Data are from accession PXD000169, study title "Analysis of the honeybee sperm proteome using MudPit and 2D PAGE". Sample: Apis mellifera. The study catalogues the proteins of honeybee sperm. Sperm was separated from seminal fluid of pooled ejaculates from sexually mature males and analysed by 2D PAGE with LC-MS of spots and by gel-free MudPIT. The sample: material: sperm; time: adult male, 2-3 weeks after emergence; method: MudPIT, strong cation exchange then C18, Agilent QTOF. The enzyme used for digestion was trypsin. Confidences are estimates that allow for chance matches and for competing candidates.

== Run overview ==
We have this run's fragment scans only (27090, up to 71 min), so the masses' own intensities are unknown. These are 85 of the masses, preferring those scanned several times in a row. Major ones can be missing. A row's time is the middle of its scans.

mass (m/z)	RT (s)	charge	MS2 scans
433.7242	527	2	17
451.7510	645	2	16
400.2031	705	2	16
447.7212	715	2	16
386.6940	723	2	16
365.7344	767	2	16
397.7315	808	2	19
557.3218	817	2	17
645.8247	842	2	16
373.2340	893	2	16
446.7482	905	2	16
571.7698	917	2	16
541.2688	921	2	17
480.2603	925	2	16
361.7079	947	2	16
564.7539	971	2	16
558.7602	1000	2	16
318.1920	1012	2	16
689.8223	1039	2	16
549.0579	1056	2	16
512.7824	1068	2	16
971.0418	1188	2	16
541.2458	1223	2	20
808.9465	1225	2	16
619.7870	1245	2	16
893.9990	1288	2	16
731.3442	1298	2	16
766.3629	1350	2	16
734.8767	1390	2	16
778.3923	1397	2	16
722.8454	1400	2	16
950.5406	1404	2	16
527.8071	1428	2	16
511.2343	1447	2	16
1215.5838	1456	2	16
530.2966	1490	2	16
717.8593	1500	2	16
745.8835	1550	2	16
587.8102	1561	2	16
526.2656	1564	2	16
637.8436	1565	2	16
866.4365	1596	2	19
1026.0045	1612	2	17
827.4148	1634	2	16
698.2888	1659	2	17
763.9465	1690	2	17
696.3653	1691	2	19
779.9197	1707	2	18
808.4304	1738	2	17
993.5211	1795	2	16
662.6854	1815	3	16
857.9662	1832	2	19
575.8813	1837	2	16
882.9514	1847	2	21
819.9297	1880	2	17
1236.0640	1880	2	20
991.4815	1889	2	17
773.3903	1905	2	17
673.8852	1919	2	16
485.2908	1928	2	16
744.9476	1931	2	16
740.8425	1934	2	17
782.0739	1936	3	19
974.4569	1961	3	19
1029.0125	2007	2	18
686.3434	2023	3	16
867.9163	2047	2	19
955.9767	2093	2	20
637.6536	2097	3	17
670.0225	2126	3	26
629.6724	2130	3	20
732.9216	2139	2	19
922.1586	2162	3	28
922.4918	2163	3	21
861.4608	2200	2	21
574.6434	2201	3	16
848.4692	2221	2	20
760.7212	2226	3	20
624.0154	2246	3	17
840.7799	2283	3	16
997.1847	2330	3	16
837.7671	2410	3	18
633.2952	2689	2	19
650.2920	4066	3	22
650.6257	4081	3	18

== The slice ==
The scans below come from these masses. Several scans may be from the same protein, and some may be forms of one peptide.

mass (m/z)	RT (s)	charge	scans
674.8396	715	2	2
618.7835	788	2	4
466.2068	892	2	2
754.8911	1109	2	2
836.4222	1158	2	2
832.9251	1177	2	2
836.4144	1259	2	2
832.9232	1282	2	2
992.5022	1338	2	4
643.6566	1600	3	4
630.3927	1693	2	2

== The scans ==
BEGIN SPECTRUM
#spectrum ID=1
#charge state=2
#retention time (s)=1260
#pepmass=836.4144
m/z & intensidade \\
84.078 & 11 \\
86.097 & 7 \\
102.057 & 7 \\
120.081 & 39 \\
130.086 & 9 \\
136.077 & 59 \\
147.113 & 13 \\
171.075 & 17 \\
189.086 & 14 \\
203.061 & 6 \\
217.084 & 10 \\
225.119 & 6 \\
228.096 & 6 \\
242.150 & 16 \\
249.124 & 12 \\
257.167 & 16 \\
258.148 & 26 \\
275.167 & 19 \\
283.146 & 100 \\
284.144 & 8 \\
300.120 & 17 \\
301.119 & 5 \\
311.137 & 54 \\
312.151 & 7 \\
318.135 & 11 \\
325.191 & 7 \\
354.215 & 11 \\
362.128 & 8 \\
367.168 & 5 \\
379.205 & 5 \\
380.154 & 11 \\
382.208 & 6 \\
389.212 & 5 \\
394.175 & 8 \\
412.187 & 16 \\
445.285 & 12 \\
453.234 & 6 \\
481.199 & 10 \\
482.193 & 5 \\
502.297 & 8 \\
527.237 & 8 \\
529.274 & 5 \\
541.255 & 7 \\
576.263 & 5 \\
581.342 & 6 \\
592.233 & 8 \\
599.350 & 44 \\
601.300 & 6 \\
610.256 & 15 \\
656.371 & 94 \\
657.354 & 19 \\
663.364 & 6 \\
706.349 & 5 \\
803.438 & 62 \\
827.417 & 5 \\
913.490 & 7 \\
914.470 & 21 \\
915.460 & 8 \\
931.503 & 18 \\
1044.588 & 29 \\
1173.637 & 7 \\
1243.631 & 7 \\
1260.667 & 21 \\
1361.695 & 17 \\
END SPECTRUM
Possible identities:
#1 YFTSELQFGPGGIQK (high)
Protein: malate dehydrogenase (LOC725281, A0A7M7ILM9)
Fragment ions: 84.078 -> Imm-K-NH3; 86.097 -> Imm-L/I; 102.057 -> Imm-E; 120.081 -> Imm-F; 130.086 -> y1-NH3; 136.077 -> Imm-Y; 147.113 -> y1; 171.075 -> int(TS-H2O); 189.086 -> int(TS); 217.084 -> int(SE); 242.150 -> int(LQ); 249.124 -> int(FT); 258.148 -> y2-NH3; 275.167 -> y2; 283.146 -> a2; 284.144 -> a2 iso1; 311.137 -> b2; 325.191 -> int(PGGI); 389.212 -> int(LQF); 394.175 -> b3-H2O; 412.187 -> b3; 445.285 -> y4; 481.199 -> b4-H2O; 502.297 -> y5; 599.350 -> y6; 610.256 -> b5-H2O; 656.371 -> y7; 803.438 -> y8; 827.417 -> precursor-H2O++; 914.470 -> y9-NH3; 915.460 -> y9-NH3 iso1; 931.503 -> y9; 1044.588 -> y10; 1173.637 -> y11; 1243.631 -> y12-NH3; 1260.667 -> y12; 1361.695 -> y13

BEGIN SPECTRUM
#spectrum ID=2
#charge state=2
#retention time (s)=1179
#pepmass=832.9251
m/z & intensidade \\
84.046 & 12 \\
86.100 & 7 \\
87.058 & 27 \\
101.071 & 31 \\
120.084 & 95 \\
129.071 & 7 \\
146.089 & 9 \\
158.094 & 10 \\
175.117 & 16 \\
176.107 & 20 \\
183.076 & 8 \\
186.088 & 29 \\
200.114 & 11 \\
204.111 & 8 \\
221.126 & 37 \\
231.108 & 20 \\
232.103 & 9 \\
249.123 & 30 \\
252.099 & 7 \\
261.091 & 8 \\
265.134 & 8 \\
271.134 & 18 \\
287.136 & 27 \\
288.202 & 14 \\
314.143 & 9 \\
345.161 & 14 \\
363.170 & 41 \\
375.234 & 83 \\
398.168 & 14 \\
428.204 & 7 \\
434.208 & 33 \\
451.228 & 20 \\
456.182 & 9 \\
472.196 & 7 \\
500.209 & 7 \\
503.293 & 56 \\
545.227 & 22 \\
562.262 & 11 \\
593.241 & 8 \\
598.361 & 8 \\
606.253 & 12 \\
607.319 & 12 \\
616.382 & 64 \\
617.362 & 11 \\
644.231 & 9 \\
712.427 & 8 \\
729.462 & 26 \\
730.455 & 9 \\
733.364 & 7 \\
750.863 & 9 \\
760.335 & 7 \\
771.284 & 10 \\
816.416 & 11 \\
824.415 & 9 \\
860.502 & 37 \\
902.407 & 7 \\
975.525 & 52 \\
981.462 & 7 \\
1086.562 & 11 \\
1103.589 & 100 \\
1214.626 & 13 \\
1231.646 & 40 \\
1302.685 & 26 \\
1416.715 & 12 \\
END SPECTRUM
Possible identities:
#1 FTNAQQDMLLQSLR (very high)
Protein: malate dehydrogenase (LOC725281, A0A7M7ILM9)
Fragment ions: 84.046 -> Imm-Q-NH3; 101.071 -> Imm-Q; 120.084 -> a1; 158.094 -> y1-NH3; 175.117 -> y1; 186.088 -> int(NA); 221.126 -> a2; 231.108 -> b2-H2O; 249.123 -> b2; 287.136 -> int(TNA); 288.202 -> y2; 314.143 -> int(NAQ); 345.161 -> b3-H2O; 363.170 -> b3; 375.234 -> y3; 434.208 -> b4; 503.293 -> y4; 545.227 -> b5-NH3; 562.262 -> b5; 598.361 -> y5-H2O; 607.319 -> y10-H2O++; 616.382 -> y5; 712.427 -> y6-NH3; 729.462 -> y6; 730.455 -> y6 iso1; 824.415 -> precursor-NH3++; 860.502 -> y7; 975.525 -> y8; 1086.562 -> y9-NH3; 1103.589 -> y9; 1214.626 -> y10-NH3; 1231.646 -> y10; 1302.685 -> y11; 1416.715 -> y12

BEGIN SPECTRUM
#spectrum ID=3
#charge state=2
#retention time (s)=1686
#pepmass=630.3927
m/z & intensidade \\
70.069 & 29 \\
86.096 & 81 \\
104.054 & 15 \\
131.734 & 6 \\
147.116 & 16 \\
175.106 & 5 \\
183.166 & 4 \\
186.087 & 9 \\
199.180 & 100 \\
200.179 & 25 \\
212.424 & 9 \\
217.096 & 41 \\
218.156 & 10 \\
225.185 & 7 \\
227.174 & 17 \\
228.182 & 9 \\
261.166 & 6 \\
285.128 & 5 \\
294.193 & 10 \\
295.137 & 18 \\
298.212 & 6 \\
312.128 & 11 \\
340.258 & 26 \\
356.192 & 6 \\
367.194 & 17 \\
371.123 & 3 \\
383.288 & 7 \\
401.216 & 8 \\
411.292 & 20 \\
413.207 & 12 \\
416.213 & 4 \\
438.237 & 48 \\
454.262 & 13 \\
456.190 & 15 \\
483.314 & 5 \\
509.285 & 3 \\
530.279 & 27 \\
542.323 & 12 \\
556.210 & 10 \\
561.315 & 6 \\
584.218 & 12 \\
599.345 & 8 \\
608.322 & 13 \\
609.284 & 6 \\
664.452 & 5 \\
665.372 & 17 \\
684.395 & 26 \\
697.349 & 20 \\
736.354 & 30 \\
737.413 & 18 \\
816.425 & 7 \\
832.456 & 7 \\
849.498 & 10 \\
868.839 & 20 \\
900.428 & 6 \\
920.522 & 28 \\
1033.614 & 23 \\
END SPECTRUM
Possible identities:
#1 LILALAGGLSGFK (very high)
Protein: malate dehydrogenase (LOC725281, A0A7M7ILM9)
Fragment ions: 86.096 -> Imm-L/I; 147.116 -> y1; 186.087 -> int(AGG); 199.180 -> a2; 227.174 -> b2; 294.193 -> y2; 298.212 -> int(ILA); 340.258 -> b3; 411.292 -> b4; 438.237 -> y4; 608.322 -> y6; 665.372 -> y7; 832.456 -> y9-NH3; 849.498 -> y9; 920.522 -> y10; 1033.614 -> y11

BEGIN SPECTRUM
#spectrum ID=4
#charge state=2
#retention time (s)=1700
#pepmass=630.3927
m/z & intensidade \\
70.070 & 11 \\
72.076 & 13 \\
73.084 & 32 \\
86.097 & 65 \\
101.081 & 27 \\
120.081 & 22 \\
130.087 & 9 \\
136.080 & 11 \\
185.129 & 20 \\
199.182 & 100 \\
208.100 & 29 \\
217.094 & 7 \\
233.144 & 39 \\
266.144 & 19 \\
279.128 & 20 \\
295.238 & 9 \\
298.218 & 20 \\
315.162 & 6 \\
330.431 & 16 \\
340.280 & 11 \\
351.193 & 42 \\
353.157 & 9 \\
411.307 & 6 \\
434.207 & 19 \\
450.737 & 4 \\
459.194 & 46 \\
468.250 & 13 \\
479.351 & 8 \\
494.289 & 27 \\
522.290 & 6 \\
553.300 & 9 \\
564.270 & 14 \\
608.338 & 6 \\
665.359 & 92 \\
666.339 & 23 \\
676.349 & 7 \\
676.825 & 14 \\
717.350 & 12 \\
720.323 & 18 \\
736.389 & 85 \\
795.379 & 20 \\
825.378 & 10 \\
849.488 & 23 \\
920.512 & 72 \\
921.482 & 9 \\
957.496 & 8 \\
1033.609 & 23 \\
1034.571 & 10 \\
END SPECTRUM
The same precursor as scan 3 and at about the same time. Recurring here: that scan's y7, y9, y10 and y11.
Possible identities:
#1 LILALAGGLSGFK (very high)
Protein: malate dehydrogenase (LOC725281, A0A7M7ILM9)
Fragment ions: 86.097 -> Imm-L/I; 120.081 -> Imm-F; 130.087 -> y1-NH3; 185.129 -> int(LA); 199.182 -> a2; 315.162 -> int(GGLS); 351.193 -> y3; 411.307 -> b4; 608.338 -> y6; 665.359 -> y7; 736.389 -> y8; 849.488 -> y9; 920.512 -> y10; 1033.609 -> y11

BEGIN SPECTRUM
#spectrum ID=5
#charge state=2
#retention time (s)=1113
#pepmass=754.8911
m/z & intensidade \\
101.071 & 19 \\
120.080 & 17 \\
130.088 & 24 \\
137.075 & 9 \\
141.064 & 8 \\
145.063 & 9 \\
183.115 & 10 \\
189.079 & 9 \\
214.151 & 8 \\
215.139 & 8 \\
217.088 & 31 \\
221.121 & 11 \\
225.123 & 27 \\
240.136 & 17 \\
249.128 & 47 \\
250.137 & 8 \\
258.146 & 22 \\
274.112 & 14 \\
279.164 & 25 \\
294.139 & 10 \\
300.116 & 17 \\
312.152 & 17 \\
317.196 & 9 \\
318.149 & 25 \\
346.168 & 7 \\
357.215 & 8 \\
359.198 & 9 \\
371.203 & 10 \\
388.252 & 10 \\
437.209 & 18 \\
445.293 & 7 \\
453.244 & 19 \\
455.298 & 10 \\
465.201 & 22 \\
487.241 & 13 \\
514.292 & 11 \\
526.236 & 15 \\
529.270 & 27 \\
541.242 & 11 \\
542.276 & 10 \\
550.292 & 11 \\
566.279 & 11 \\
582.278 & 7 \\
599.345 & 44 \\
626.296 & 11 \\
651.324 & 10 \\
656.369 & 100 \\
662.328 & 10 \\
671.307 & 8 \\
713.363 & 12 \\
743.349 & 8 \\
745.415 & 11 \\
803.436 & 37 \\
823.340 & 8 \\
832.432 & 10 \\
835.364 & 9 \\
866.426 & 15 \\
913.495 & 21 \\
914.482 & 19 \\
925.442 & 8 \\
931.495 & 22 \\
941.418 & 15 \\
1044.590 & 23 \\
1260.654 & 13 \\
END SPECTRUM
Compared with scan 1, the neutral mass is about 163.05 Da lighter. Shared peaks include scan 1's y6, y7, y8, y9, y10 and y12.
Possible identities:
#1 FTSELQFGPGGIQK (very high)
Protein: malate dehydrogenase (LOC725281, A0A7M7ILM9)
Fragment ions: 101.071 -> Imm-Q; 120.080 -> Imm-F; 130.088 -> y1-NH3; 221.121 -> a2; 249.128 -> b2; 258.146 -> y2-NH3; 318.149 -> b3-H2O; 388.252 -> y3; 453.244 -> int(PGGIQ); 465.201 -> b4; 514.292 -> y10-NH3++; 599.345 -> y6; 656.369 -> y7; 803.436 -> y8; 914.482 -> y9-NH3; 931.495 -> y9; 1044.590 -> y10; 1260.654 -> y12

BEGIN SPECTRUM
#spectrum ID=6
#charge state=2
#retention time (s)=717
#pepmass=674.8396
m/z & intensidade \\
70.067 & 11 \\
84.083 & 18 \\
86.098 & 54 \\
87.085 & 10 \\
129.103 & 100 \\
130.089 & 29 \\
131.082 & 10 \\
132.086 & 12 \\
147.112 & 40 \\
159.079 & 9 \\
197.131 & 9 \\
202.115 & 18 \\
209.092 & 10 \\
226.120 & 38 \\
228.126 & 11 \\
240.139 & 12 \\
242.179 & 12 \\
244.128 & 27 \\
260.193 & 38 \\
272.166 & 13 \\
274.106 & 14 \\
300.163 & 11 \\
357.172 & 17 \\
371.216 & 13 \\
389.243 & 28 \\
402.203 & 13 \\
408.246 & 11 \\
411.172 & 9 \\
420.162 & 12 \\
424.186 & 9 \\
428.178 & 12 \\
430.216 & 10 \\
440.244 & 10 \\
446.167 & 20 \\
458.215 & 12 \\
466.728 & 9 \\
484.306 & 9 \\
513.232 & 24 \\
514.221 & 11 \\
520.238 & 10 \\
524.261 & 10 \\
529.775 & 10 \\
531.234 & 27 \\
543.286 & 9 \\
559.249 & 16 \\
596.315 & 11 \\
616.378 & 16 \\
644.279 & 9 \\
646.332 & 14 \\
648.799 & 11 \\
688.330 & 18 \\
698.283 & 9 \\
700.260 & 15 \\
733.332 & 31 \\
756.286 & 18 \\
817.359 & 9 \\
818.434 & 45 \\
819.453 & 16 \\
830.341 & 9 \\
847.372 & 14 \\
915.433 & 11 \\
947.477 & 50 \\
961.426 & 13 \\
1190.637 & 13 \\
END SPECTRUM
Possible identities:
#1 SADKEMANIELK (very high)
Protein: malate dehydrogenase (LOC725281, A0A7M7ILM9)
Fragment ions: 84.083 -> Imm-K-NH3; 86.098 -> Imm-L/I; 129.103 -> y1-H2O; 130.089 -> y1-NH3; 131.082 -> a2; 147.112 -> y1; 159.079 -> b2; 244.128 -> int(DK); 260.193 -> y2; 274.106 -> b3; 371.216 -> y3-H2O; 389.243 -> y3; 402.203 -> b4; 424.186 -> b8++; 430.216 -> int(MANI); 484.306 -> y4-H2O; 513.232 -> b5-H2O; 514.221 -> b5-NH3; 529.775 -> y9-NH3++; 531.234 -> b5; 616.378 -> y5; 644.279 -> b6-H2O; 733.332 -> b7; 818.434 -> y7; 830.341 -> b8-NH3; 847.372 -> b8; 947.477 -> y8; 1190.637 -> y10

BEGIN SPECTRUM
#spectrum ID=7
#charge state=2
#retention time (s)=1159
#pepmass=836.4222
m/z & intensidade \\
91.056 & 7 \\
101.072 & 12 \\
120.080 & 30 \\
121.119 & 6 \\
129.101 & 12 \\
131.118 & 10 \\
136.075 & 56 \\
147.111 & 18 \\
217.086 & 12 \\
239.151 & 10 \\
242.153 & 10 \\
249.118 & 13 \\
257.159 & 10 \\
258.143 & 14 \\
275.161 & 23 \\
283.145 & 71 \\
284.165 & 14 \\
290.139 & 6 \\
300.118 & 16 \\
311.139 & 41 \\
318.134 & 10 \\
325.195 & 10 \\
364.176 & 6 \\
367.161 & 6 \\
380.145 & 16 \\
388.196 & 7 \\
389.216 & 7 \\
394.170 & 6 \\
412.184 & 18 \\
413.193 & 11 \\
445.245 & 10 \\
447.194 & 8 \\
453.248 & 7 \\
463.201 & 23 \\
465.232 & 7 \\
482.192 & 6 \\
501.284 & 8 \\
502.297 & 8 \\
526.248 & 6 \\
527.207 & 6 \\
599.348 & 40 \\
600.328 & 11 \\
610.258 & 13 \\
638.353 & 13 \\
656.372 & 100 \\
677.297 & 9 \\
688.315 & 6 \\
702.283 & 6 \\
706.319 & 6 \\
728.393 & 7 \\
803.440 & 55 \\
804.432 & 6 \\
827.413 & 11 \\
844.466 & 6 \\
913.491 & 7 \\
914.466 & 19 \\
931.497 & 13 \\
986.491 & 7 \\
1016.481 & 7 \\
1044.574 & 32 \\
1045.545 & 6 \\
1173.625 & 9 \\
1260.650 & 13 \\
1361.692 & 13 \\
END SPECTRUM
Same precursor as scan 1, but 2 min earlier. Recurring here: scan 1's y6, y7, y8, y9, y10, y11, y12 and y13.
Possible identities:
#1 YFTSELQFGPGGIQK (very high)
Protein: malate dehydrogenase (LOC725281, A0A7M7ILM9)
Fragment ions: 101.072 -> Imm-Q; 120.080 -> Imm-F; 129.101 -> y1-H2O; 136.075 -> Imm-Y; 147.111 -> y1; 242.153 -> int(LQ); 249.118 -> int(FT); 257.159 -> y2-H2O; 258.143 -> y2-NH3; 283.145 -> a2; 311.139 -> b2; 389.216 -> int(LQF); 394.170 -> b3-H2O; 412.184 -> b3; 453.248 -> int(PGGIQ); 502.297 -> y5; 599.348 -> y6; 610.258 -> b5-H2O; 656.372 -> y7; 803.440 -> y8; 804.432 -> y8 iso1; 827.413 -> precursor-H2O++; 914.466 -> y9-NH3; 931.497 -> y9; 1016.481 -> b8; 1044.574 -> y10; 1173.625 -> y11; 1260.650 -> y12; 1361.692 -> y13

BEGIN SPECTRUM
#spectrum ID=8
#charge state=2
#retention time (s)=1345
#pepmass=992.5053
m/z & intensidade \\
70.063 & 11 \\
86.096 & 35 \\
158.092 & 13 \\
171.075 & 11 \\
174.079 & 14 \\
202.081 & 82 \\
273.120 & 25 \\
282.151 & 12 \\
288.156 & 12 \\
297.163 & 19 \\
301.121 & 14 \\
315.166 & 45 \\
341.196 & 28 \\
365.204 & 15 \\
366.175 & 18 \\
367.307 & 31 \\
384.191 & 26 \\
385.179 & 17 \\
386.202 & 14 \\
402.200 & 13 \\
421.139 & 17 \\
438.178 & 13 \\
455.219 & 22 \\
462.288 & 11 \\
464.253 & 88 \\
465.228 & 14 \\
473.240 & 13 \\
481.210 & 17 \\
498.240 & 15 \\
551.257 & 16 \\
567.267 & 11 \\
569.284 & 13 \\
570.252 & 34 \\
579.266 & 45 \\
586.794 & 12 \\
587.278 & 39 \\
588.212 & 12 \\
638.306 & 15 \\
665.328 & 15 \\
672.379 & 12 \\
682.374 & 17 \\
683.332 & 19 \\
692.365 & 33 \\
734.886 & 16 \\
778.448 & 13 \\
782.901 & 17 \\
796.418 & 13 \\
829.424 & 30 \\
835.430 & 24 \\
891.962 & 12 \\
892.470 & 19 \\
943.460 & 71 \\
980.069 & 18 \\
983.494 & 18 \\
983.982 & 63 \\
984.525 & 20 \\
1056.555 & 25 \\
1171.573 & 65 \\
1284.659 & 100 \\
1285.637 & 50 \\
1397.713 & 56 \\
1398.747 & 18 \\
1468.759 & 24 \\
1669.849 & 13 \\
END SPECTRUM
Possible identities:
#1 NSLSNAILDINHIDTSTR (very high)
Protein: malate dehydrogenase (LOC725281, A0A7M7ILM9)
Fragment ions: 86.096 -> Imm-L/I; 158.092 -> y1-NH3; 202.081 -> b2; 273.120 -> int(SNA); 288.156 -> int(SLS); 297.163 -> b3-H2O; 315.166 -> b3; 366.175 -> int(HID); 384.191 -> b4-H2O; 385.179 -> b4-NH3; 386.202 -> int(LSNA); 402.200 -> b4; 464.253 -> y4; 498.240 -> b5-H2O; 569.284 -> b6-H2O; 570.252 -> b6-NH3; 579.266 -> y5; 587.278 -> b6; 638.306 -> b12-NH3++; 682.374 -> b7-H2O; 683.332 -> b7-NH3; 692.365 -> y6; 734.886 -> y13++; 782.901 -> y14-H2O++; 796.418 -> b8-NH3; 829.424 -> y7; 835.430 -> y15++; 891.962 -> y16++; 892.470 -> y16++ iso1; 943.460 -> y8; 983.494 -> precursor-H2O++; 983.982 -> precursor-NH3++; 1056.555 -> y9; 1171.573 -> y10; 1284.659 -> y11; 1397.713 -> y12; 1468.759 -> y13; 1669.849 -> y15

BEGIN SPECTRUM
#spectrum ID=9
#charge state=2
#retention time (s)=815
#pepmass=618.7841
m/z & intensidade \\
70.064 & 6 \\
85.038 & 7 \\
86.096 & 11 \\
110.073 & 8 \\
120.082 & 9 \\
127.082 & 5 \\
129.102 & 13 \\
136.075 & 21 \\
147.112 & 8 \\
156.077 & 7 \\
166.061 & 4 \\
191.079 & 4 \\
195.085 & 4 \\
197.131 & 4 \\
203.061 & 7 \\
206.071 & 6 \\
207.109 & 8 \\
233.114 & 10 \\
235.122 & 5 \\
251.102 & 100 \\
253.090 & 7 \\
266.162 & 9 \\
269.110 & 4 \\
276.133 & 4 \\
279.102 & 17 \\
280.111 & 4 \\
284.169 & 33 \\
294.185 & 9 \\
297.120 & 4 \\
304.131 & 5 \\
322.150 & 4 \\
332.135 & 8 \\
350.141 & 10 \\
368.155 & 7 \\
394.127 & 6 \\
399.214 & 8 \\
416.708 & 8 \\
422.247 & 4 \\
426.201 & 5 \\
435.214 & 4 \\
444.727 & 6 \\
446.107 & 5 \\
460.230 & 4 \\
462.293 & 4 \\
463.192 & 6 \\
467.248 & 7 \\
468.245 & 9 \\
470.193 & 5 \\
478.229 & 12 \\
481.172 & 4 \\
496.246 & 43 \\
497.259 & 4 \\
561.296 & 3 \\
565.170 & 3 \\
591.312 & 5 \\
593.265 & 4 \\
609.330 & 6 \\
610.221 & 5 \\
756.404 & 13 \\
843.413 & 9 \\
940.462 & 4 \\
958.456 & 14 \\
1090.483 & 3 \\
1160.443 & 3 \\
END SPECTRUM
Possible identities:
#1 DYDSFLPDHK (high)
Protein: malate dehydrogenase (LOC725281, A0A7M7ILM9)
Fragment ions: 70.064 -> Imm-P; 86.096 -> Imm-L/I; 110.073 -> Imm-H; 120.082 -> Imm-F; 129.102 -> y1-H2O; 136.075 -> Imm-Y; 147.112 -> y1; 251.102 -> a2; 253.090 -> int(DH); 266.162 -> y2-H2O; 279.102 -> b2; 280.111 -> b2 iso1; 284.169 -> y2; 350.141 -> int(PDH); 394.127 -> b3; 399.214 -> y3; 478.229 -> y4-H2O; 481.172 -> b4; 496.246 -> y4; 591.312 -> y5-H2O; 609.330 -> y5; 610.221 -> b5-H2O; 756.404 -> y6; 843.413 -> y7; 940.462 -> y8-H2O; 958.456 -> y8; 1090.483 -> b9

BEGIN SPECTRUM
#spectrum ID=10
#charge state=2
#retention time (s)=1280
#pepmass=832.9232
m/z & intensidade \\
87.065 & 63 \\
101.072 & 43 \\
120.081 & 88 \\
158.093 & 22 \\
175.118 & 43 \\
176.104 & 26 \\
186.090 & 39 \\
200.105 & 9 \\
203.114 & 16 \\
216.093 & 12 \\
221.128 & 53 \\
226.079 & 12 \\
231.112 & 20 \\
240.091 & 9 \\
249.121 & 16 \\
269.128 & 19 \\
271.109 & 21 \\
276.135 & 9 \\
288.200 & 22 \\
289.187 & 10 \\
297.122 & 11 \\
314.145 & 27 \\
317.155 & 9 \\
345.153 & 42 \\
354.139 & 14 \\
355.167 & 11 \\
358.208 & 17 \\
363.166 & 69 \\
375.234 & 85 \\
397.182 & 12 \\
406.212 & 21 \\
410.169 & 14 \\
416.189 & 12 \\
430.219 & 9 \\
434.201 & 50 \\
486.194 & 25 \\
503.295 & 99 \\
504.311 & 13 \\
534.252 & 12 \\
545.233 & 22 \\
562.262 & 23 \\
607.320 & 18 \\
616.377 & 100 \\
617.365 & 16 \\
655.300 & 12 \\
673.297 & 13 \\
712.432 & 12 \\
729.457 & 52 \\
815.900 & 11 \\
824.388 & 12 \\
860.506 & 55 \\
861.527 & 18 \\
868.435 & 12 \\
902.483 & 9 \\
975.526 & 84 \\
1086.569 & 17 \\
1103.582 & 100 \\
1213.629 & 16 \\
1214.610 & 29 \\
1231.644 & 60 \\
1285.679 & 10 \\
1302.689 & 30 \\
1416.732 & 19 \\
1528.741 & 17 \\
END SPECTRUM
Same precursor as scan 2, but 2 min later. Shared peaks include that scan's y5, y6, y7, y8, y9, y10, y11 and y12.
Possible identities:
#1 FTNAQQDMLLQSLR (very high)
Protein: malate dehydrogenase (LOC725281, A0A7M7ILM9)
Fragment ions: 101.072 -> Imm-Q; 120.081 -> Imm-F; 158.093 -> y1-NH3; 175.118 -> y1; 186.090 -> int(NA); 200.105 -> int(AQ); 216.093 -> int(TN); 221.128 -> a2; 231.112 -> b2-H2O; 249.121 -> b2; 288.200 -> y2; 314.145 -> int(NAQ); 345.153 -> b3-H2O; 358.208 -> y3-NH3; 363.166 -> b3; 375.234 -> y3; 406.212 -> a4; 416.189 -> b4-H2O; 434.201 -> b4; 503.295 -> y4; 545.233 -> b5-NH3; 562.262 -> b5; 607.320 -> y10-H2O++; 616.377 -> y5; 673.297 -> b6-NH3; 712.432 -> y6-NH3; 729.457 -> y6; 860.506 -> y7; 975.526 -> y8; 1086.569 -> y9-NH3; 1103.582 -> y9; 1213.629 -> y10-H2O; 1214.610 -> y10-NH3; 1231.644 -> y10; 1285.679 -> y11-NH3; 1302.689 -> y11; 1416.732 -> y12

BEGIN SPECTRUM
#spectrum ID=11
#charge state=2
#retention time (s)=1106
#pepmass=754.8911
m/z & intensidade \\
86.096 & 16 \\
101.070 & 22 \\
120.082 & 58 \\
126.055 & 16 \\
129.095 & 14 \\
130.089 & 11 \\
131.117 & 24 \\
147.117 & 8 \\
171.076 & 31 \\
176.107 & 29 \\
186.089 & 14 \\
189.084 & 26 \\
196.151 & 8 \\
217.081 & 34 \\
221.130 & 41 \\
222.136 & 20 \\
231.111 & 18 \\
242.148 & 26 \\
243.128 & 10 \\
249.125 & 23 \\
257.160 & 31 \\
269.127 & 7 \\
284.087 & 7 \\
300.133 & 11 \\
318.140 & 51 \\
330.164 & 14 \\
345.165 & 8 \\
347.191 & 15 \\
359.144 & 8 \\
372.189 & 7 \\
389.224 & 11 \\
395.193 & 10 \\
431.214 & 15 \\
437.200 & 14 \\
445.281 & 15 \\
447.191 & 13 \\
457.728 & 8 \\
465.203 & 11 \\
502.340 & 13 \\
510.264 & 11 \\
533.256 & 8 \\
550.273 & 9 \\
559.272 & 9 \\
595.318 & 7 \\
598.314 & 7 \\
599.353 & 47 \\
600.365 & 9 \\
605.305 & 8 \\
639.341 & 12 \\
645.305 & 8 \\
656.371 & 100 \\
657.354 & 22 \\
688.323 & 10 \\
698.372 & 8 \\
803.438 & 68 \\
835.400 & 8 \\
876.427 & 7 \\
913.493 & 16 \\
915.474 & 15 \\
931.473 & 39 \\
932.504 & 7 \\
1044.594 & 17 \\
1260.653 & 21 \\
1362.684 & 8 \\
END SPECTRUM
The same precursor as scan 5 and at about the same time. Shared peaks include that scan's b2, b4, y6, y7, y8, y10 and y12.
Possible identities:
#1 FTSELQFGPGGIQK (very high)
Protein: malate dehydrogenase (LOC725281, A0A7M7ILM9)
Fragment ions: 86.096 -> Imm-L/I; 101.070 -> Imm-Q; 120.082 -> Imm-F; 130.089 -> y1-NH3; 147.117 -> y1; 171.076 -> int(TS-H2O); 189.084 -> int(TS); 217.081 -> int(SE); 221.130 -> a2; 231.111 -> b2-H2O; 242.148 -> int(LQ); 249.125 -> b2; 257.160 -> y2-H2O; 269.127 -> int(GPGG); 318.140 -> b3-H2O; 330.164 -> int(SEL); 389.224 -> int(LQF); 431.214 -> int(TSEL); 437.200 -> a4; 445.281 -> y4; 447.191 -> b4-H2O; 465.203 -> b4; 599.353 -> y6; 600.365 -> y6 iso1; 639.341 -> y7-NH3; 656.371 -> y7; 688.323 -> b6-H2O; 803.438 -> y8; 835.400 -> b7-H2O; 1044.594 -> y10; 1260.653 -> y12; 1362.684 -> b13

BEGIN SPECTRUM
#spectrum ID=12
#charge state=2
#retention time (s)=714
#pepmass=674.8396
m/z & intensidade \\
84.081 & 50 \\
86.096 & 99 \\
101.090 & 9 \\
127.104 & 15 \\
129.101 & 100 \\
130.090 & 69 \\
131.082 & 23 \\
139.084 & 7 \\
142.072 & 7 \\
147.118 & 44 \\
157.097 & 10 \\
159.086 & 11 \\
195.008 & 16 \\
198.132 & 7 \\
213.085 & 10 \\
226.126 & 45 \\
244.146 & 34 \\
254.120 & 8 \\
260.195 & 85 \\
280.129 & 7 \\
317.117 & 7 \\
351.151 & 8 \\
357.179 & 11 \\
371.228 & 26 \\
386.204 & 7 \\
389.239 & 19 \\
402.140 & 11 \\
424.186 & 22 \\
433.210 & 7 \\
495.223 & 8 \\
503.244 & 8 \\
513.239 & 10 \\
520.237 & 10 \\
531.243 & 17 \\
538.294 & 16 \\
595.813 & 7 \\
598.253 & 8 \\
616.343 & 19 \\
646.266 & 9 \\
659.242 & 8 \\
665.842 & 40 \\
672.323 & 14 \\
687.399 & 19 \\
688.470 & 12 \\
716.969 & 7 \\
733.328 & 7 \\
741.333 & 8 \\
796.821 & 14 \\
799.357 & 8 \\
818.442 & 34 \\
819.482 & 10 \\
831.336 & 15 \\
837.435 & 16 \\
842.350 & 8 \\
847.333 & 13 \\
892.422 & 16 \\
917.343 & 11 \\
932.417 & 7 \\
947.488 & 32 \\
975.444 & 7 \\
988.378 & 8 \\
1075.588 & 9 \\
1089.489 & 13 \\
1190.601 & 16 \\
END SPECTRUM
The same precursor as scan 6 and at about the same time. Recurring here: scan 6's b5, b7, b8++, y2, y3, y7 and y8.
Possible identities:
#1 SADKEMANIELK (very high)
Protein: malate dehydrogenase (LOC725281, A0A7M7ILM9)
Fragment ions: 84.081 -> Imm-K-NH3; 86.096 -> Imm-L/I; 129.101 -> y1-H2O; 130.090 -> y1-NH3; 131.082 -> a2; 147.118 -> y1; 260.195 -> y2; 357.179 -> int(NIE); 371.228 -> y3-H2O; 389.239 -> y3; 424.186 -> b8++; 503.244 -> a5; 513.239 -> b5-H2O; 531.243 -> b5; 538.294 -> y9++; 595.813 -> y10++; 616.343 -> y5; 665.842 -> precursor-H2O++; 687.399 -> y6; 733.328 -> b7; 818.442 -> y7; 847.333 -> b8; 947.488 -> y8; 1075.588 -> y9; 1089.489 -> b10; 1190.601 -> y10

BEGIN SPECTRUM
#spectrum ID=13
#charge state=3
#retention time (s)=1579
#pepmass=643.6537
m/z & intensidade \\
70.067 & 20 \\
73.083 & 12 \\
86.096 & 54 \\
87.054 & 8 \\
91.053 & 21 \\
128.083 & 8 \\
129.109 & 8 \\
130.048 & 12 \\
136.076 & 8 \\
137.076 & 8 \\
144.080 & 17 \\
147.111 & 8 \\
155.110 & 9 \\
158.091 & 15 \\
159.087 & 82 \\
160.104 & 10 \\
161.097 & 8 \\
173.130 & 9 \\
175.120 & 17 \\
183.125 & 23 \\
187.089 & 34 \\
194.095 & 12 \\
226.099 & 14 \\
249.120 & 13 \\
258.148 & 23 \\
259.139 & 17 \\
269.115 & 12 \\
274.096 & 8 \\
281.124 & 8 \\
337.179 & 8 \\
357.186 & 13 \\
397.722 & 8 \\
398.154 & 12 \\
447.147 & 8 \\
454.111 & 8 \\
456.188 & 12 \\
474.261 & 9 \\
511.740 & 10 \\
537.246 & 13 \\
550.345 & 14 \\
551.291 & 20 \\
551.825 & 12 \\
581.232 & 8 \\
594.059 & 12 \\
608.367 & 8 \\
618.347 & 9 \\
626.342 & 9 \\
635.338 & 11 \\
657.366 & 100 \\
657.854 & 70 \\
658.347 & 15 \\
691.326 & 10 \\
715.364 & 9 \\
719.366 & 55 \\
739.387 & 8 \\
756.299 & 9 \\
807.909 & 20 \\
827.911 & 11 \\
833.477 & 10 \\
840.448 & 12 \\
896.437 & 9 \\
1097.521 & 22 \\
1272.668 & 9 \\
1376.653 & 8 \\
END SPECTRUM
Possible identities:
#1 AGWWDPDRIIGSTALDR (high)
Protein: malate dehydrogenase (LOC725281, A0A7M7ILM9)
Fragment ions: 70.067 -> Imm-P; 86.096 -> Imm-L/I; 158.091 -> y1-NH3; 175.120 -> y1; 258.148 -> int(IGS); 474.261 -> y4; 657.366 -> y12++; 719.366 -> y7; 807.909 -> y14++; 1097.521 -> b9

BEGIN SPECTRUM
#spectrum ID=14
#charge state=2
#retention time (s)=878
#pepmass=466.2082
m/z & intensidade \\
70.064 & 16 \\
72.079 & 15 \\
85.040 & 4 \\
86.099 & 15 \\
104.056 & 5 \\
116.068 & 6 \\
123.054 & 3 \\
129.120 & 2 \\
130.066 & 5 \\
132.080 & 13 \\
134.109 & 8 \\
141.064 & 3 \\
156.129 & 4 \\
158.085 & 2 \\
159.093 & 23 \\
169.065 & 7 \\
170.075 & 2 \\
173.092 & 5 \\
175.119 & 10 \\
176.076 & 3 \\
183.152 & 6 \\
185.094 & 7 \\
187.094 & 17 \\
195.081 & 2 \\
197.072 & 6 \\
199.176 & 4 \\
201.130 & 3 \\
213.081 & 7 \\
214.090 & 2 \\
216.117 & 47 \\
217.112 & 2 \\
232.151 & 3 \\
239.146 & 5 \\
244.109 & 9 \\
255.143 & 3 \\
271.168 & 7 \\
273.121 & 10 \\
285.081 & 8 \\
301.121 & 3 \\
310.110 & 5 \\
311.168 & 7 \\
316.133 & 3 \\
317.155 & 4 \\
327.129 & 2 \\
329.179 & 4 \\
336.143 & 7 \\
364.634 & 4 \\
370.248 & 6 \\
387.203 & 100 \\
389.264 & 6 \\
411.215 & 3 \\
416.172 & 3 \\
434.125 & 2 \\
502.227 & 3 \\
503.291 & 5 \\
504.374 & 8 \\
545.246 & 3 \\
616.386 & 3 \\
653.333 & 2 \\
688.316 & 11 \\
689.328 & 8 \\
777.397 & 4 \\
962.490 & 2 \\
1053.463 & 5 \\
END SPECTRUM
Possible identities:
#1 GWWDPDR (very high)
Protein: malate dehydrogenase (LOC725281, A0A7M7ILM9)
Fragment ions: 70.064 -> Imm-P; 159.093 -> Imm-W; 175.119 -> y1; 216.117 -> a2; 244.109 -> b2; 273.121 -> y2-NH3; 336.143 -> y5-NH3++; 387.203 -> y3; 502.227 -> y4; 688.316 -> y5; 689.328 -> y5 iso1

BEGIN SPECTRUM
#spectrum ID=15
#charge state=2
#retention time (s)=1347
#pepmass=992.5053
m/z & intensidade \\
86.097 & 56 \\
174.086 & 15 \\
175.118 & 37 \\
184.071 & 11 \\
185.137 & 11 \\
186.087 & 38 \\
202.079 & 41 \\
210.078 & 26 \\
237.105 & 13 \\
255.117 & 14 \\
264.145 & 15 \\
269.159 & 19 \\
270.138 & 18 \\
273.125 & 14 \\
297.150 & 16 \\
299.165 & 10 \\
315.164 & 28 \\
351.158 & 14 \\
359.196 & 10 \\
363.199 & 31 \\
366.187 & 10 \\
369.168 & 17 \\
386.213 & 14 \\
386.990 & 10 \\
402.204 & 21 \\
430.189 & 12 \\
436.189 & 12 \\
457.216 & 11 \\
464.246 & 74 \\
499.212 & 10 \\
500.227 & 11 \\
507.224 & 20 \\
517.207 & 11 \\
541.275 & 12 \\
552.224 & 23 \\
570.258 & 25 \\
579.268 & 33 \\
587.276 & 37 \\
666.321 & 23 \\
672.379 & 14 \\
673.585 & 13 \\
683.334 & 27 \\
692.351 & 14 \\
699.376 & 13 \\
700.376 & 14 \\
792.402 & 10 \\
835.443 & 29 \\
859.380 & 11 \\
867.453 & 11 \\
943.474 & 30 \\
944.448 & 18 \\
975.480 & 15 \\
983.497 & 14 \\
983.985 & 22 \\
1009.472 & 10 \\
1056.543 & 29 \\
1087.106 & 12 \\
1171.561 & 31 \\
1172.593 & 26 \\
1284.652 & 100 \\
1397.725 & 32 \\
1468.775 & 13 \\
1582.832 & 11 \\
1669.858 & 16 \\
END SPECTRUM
Same precursor as scan 8 and at about the same time. The peaks in common include that scan's y8, y9, y10, y11, y12, y13, y15 and y15++.
Possible identities:
#1 NSLSNAILDINHIDTSTR (very high)
Protein: malate dehydrogenase (LOC725281, A0A7M7ILM9)
Fragment ions: 86.097 -> Imm-L/I; 174.086 -> a2; 175.118 -> y1; 184.071 -> b2-H2O; 186.087 -> int(NA); 202.079 -> b2; 297.150 -> b3-H2O; 315.164 -> b3; 363.199 -> y3; 402.204 -> b4; 464.246 -> y4; 499.212 -> b5-NH3; 570.258 -> b6-NH3; 579.268 -> y5; 587.276 -> b6; 683.334 -> b7-NH3; 692.351 -> y6; 699.376 -> y12++; 700.376 -> b7; 835.443 -> y15++; 943.474 -> y8; 983.497 -> precursor-H2O++; 983.985 -> precursor-NH3++; 1056.543 -> y9; 1171.561 -> y10; 1284.652 -> y11; 1397.725 -> y12; 1468.775 -> y13; 1582.832 -> y14; 1669.858 -> y15

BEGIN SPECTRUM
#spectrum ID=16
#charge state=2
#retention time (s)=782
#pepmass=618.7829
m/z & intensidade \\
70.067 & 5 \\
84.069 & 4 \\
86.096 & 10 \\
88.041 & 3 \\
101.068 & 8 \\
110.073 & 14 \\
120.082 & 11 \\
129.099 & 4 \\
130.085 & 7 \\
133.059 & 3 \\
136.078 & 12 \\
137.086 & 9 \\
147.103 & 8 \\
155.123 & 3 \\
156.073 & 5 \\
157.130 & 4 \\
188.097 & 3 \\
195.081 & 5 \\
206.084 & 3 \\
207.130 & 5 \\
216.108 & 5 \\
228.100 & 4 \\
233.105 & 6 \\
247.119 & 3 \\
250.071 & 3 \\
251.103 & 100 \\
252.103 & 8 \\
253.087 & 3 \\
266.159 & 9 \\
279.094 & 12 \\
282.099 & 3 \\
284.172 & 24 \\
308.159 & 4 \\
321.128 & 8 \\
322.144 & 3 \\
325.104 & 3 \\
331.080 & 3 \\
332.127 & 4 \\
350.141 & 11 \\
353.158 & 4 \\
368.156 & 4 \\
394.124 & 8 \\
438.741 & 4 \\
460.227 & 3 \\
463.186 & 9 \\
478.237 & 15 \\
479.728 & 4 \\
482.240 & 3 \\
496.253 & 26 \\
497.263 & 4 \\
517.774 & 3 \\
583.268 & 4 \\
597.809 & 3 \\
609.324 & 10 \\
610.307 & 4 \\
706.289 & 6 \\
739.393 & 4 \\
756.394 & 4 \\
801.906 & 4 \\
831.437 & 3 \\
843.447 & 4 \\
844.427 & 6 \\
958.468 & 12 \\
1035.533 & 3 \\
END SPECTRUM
The same precursor as scan 9. Shared peaks include scan 9's b2, b3, y2, y4, y5, y6 and y8.
Possible identities:
#1 DYDSFLPDHK (very high)
Protein: malate dehydrogenase (LOC725281, A0A7M7ILM9)
Fragment ions: 70.067 -> Imm-P; 86.096 -> Imm-L/I; 88.041 -> a1; 110.073 -> Imm-H; 120.082 -> Imm-F; 129.099 -> y1-H2O; 130.085 -> y1-NH3; 136.078 -> Imm-Y; 251.103 -> a2; 252.103 -> a2 iso1; 266.159 -> y2-H2O; 279.094 -> b2; 284.172 -> y2; 350.141 -> int(PDH); 394.124 -> b3; 478.237 -> y4-H2O; 479.728 -> y8++; 496.253 -> y4; 497.263 -> y4 iso1; 609.324 -> y5; 739.393 -> y6-NH3; 756.394 -> y6; 843.447 -> y7; 958.468 -> y8

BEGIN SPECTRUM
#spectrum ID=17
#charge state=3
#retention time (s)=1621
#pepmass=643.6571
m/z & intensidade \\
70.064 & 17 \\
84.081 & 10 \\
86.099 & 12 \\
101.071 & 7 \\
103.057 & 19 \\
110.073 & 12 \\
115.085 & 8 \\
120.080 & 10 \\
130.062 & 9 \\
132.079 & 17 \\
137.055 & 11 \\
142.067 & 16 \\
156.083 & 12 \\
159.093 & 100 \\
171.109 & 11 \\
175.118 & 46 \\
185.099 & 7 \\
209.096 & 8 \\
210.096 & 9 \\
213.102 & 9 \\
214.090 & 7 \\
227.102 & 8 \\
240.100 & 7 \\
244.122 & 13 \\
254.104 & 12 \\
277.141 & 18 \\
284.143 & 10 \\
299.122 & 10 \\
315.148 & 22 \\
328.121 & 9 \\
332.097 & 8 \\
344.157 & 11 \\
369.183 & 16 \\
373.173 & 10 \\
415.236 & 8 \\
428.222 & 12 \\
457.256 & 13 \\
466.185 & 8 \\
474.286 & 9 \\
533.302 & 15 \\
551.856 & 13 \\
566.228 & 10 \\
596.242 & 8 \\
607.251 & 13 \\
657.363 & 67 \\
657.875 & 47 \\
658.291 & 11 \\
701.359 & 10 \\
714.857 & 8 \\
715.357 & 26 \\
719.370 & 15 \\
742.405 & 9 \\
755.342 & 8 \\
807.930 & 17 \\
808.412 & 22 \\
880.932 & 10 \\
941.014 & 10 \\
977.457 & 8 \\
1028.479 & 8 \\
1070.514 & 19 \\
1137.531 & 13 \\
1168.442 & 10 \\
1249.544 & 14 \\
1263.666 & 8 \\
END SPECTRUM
Same precursor as scan 13. The peaks in common include scan 13's y1, y7 and y12++.
Possible identities:
#1 AGWWDPDRIIGSTALDR (high)
Protein: malate dehydrogenase (LOC725281, A0A7M7ILM9)
Fragment ions: 70.064 -> Imm-P; 86.099 -> Imm-L/I; 101.071 -> a2; 159.093 -> Imm-W; 175.118 -> y1; 315.148 -> b3; 369.183 -> int(PDR); 457.256 -> y4-NH3; 474.286 -> y4; 657.363 -> y12++; 657.875 -> y12++ iso1; 701.359 -> y7-H2O; 714.857 -> y13++; 719.370 -> y7; 755.342 -> b14-NH3++; 807.930 -> y14++

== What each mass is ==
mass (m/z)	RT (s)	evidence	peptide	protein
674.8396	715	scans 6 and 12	SADKEMANIELK	malate dehydrogenase (A0A7M7ILM9)
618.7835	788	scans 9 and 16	DYDSFLPDHK	malate dehydrogenase (A0A7M7ILM9)
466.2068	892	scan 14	GWWDPDR	malate dehydrogenase (A0A7M7ILM9)
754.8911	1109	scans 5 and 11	FTSELQFGPGGIQK	malate dehydrogenase (A0A7M7ILM9)
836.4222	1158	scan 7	YFTSELQFGPGGIQK	malate dehydrogenase (A0A7M7ILM9)
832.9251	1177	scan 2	FTNAQQDMLLQSLR	malate dehydrogenase (A0A7M7ILM9)
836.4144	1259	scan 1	YFTSELQFGPGGIQK	malate dehydrogenase (A0A7M7ILM9)
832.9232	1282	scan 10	FTNAQQDMLLQSLR	malate dehydrogenase (A0A7M7ILM9)
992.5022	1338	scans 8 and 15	NSLSNAILDINHIDTSTR	malate dehydrogenase (A0A7M7ILM9)
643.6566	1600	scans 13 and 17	AGWWDPDRIIGSTALDR	malate dehydrogenase (A0A7M7ILM9)
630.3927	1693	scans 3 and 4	LILALAGGLSGFK	malate dehydrogenase (A0A7M7ILM9)

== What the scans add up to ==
- Scans 1, 2, 3, 4, 5, 6, 7, 8, 9, 10, 11, 12, 13, 14, 15, 16 and 17: 9 peptides of malate dehydrogenase (LOC725281, A0A7M7ILM9). These scans cover residues 60-69, 106-123, 204-220, 264-289, 302-314 and 332-346 of its 390 residues.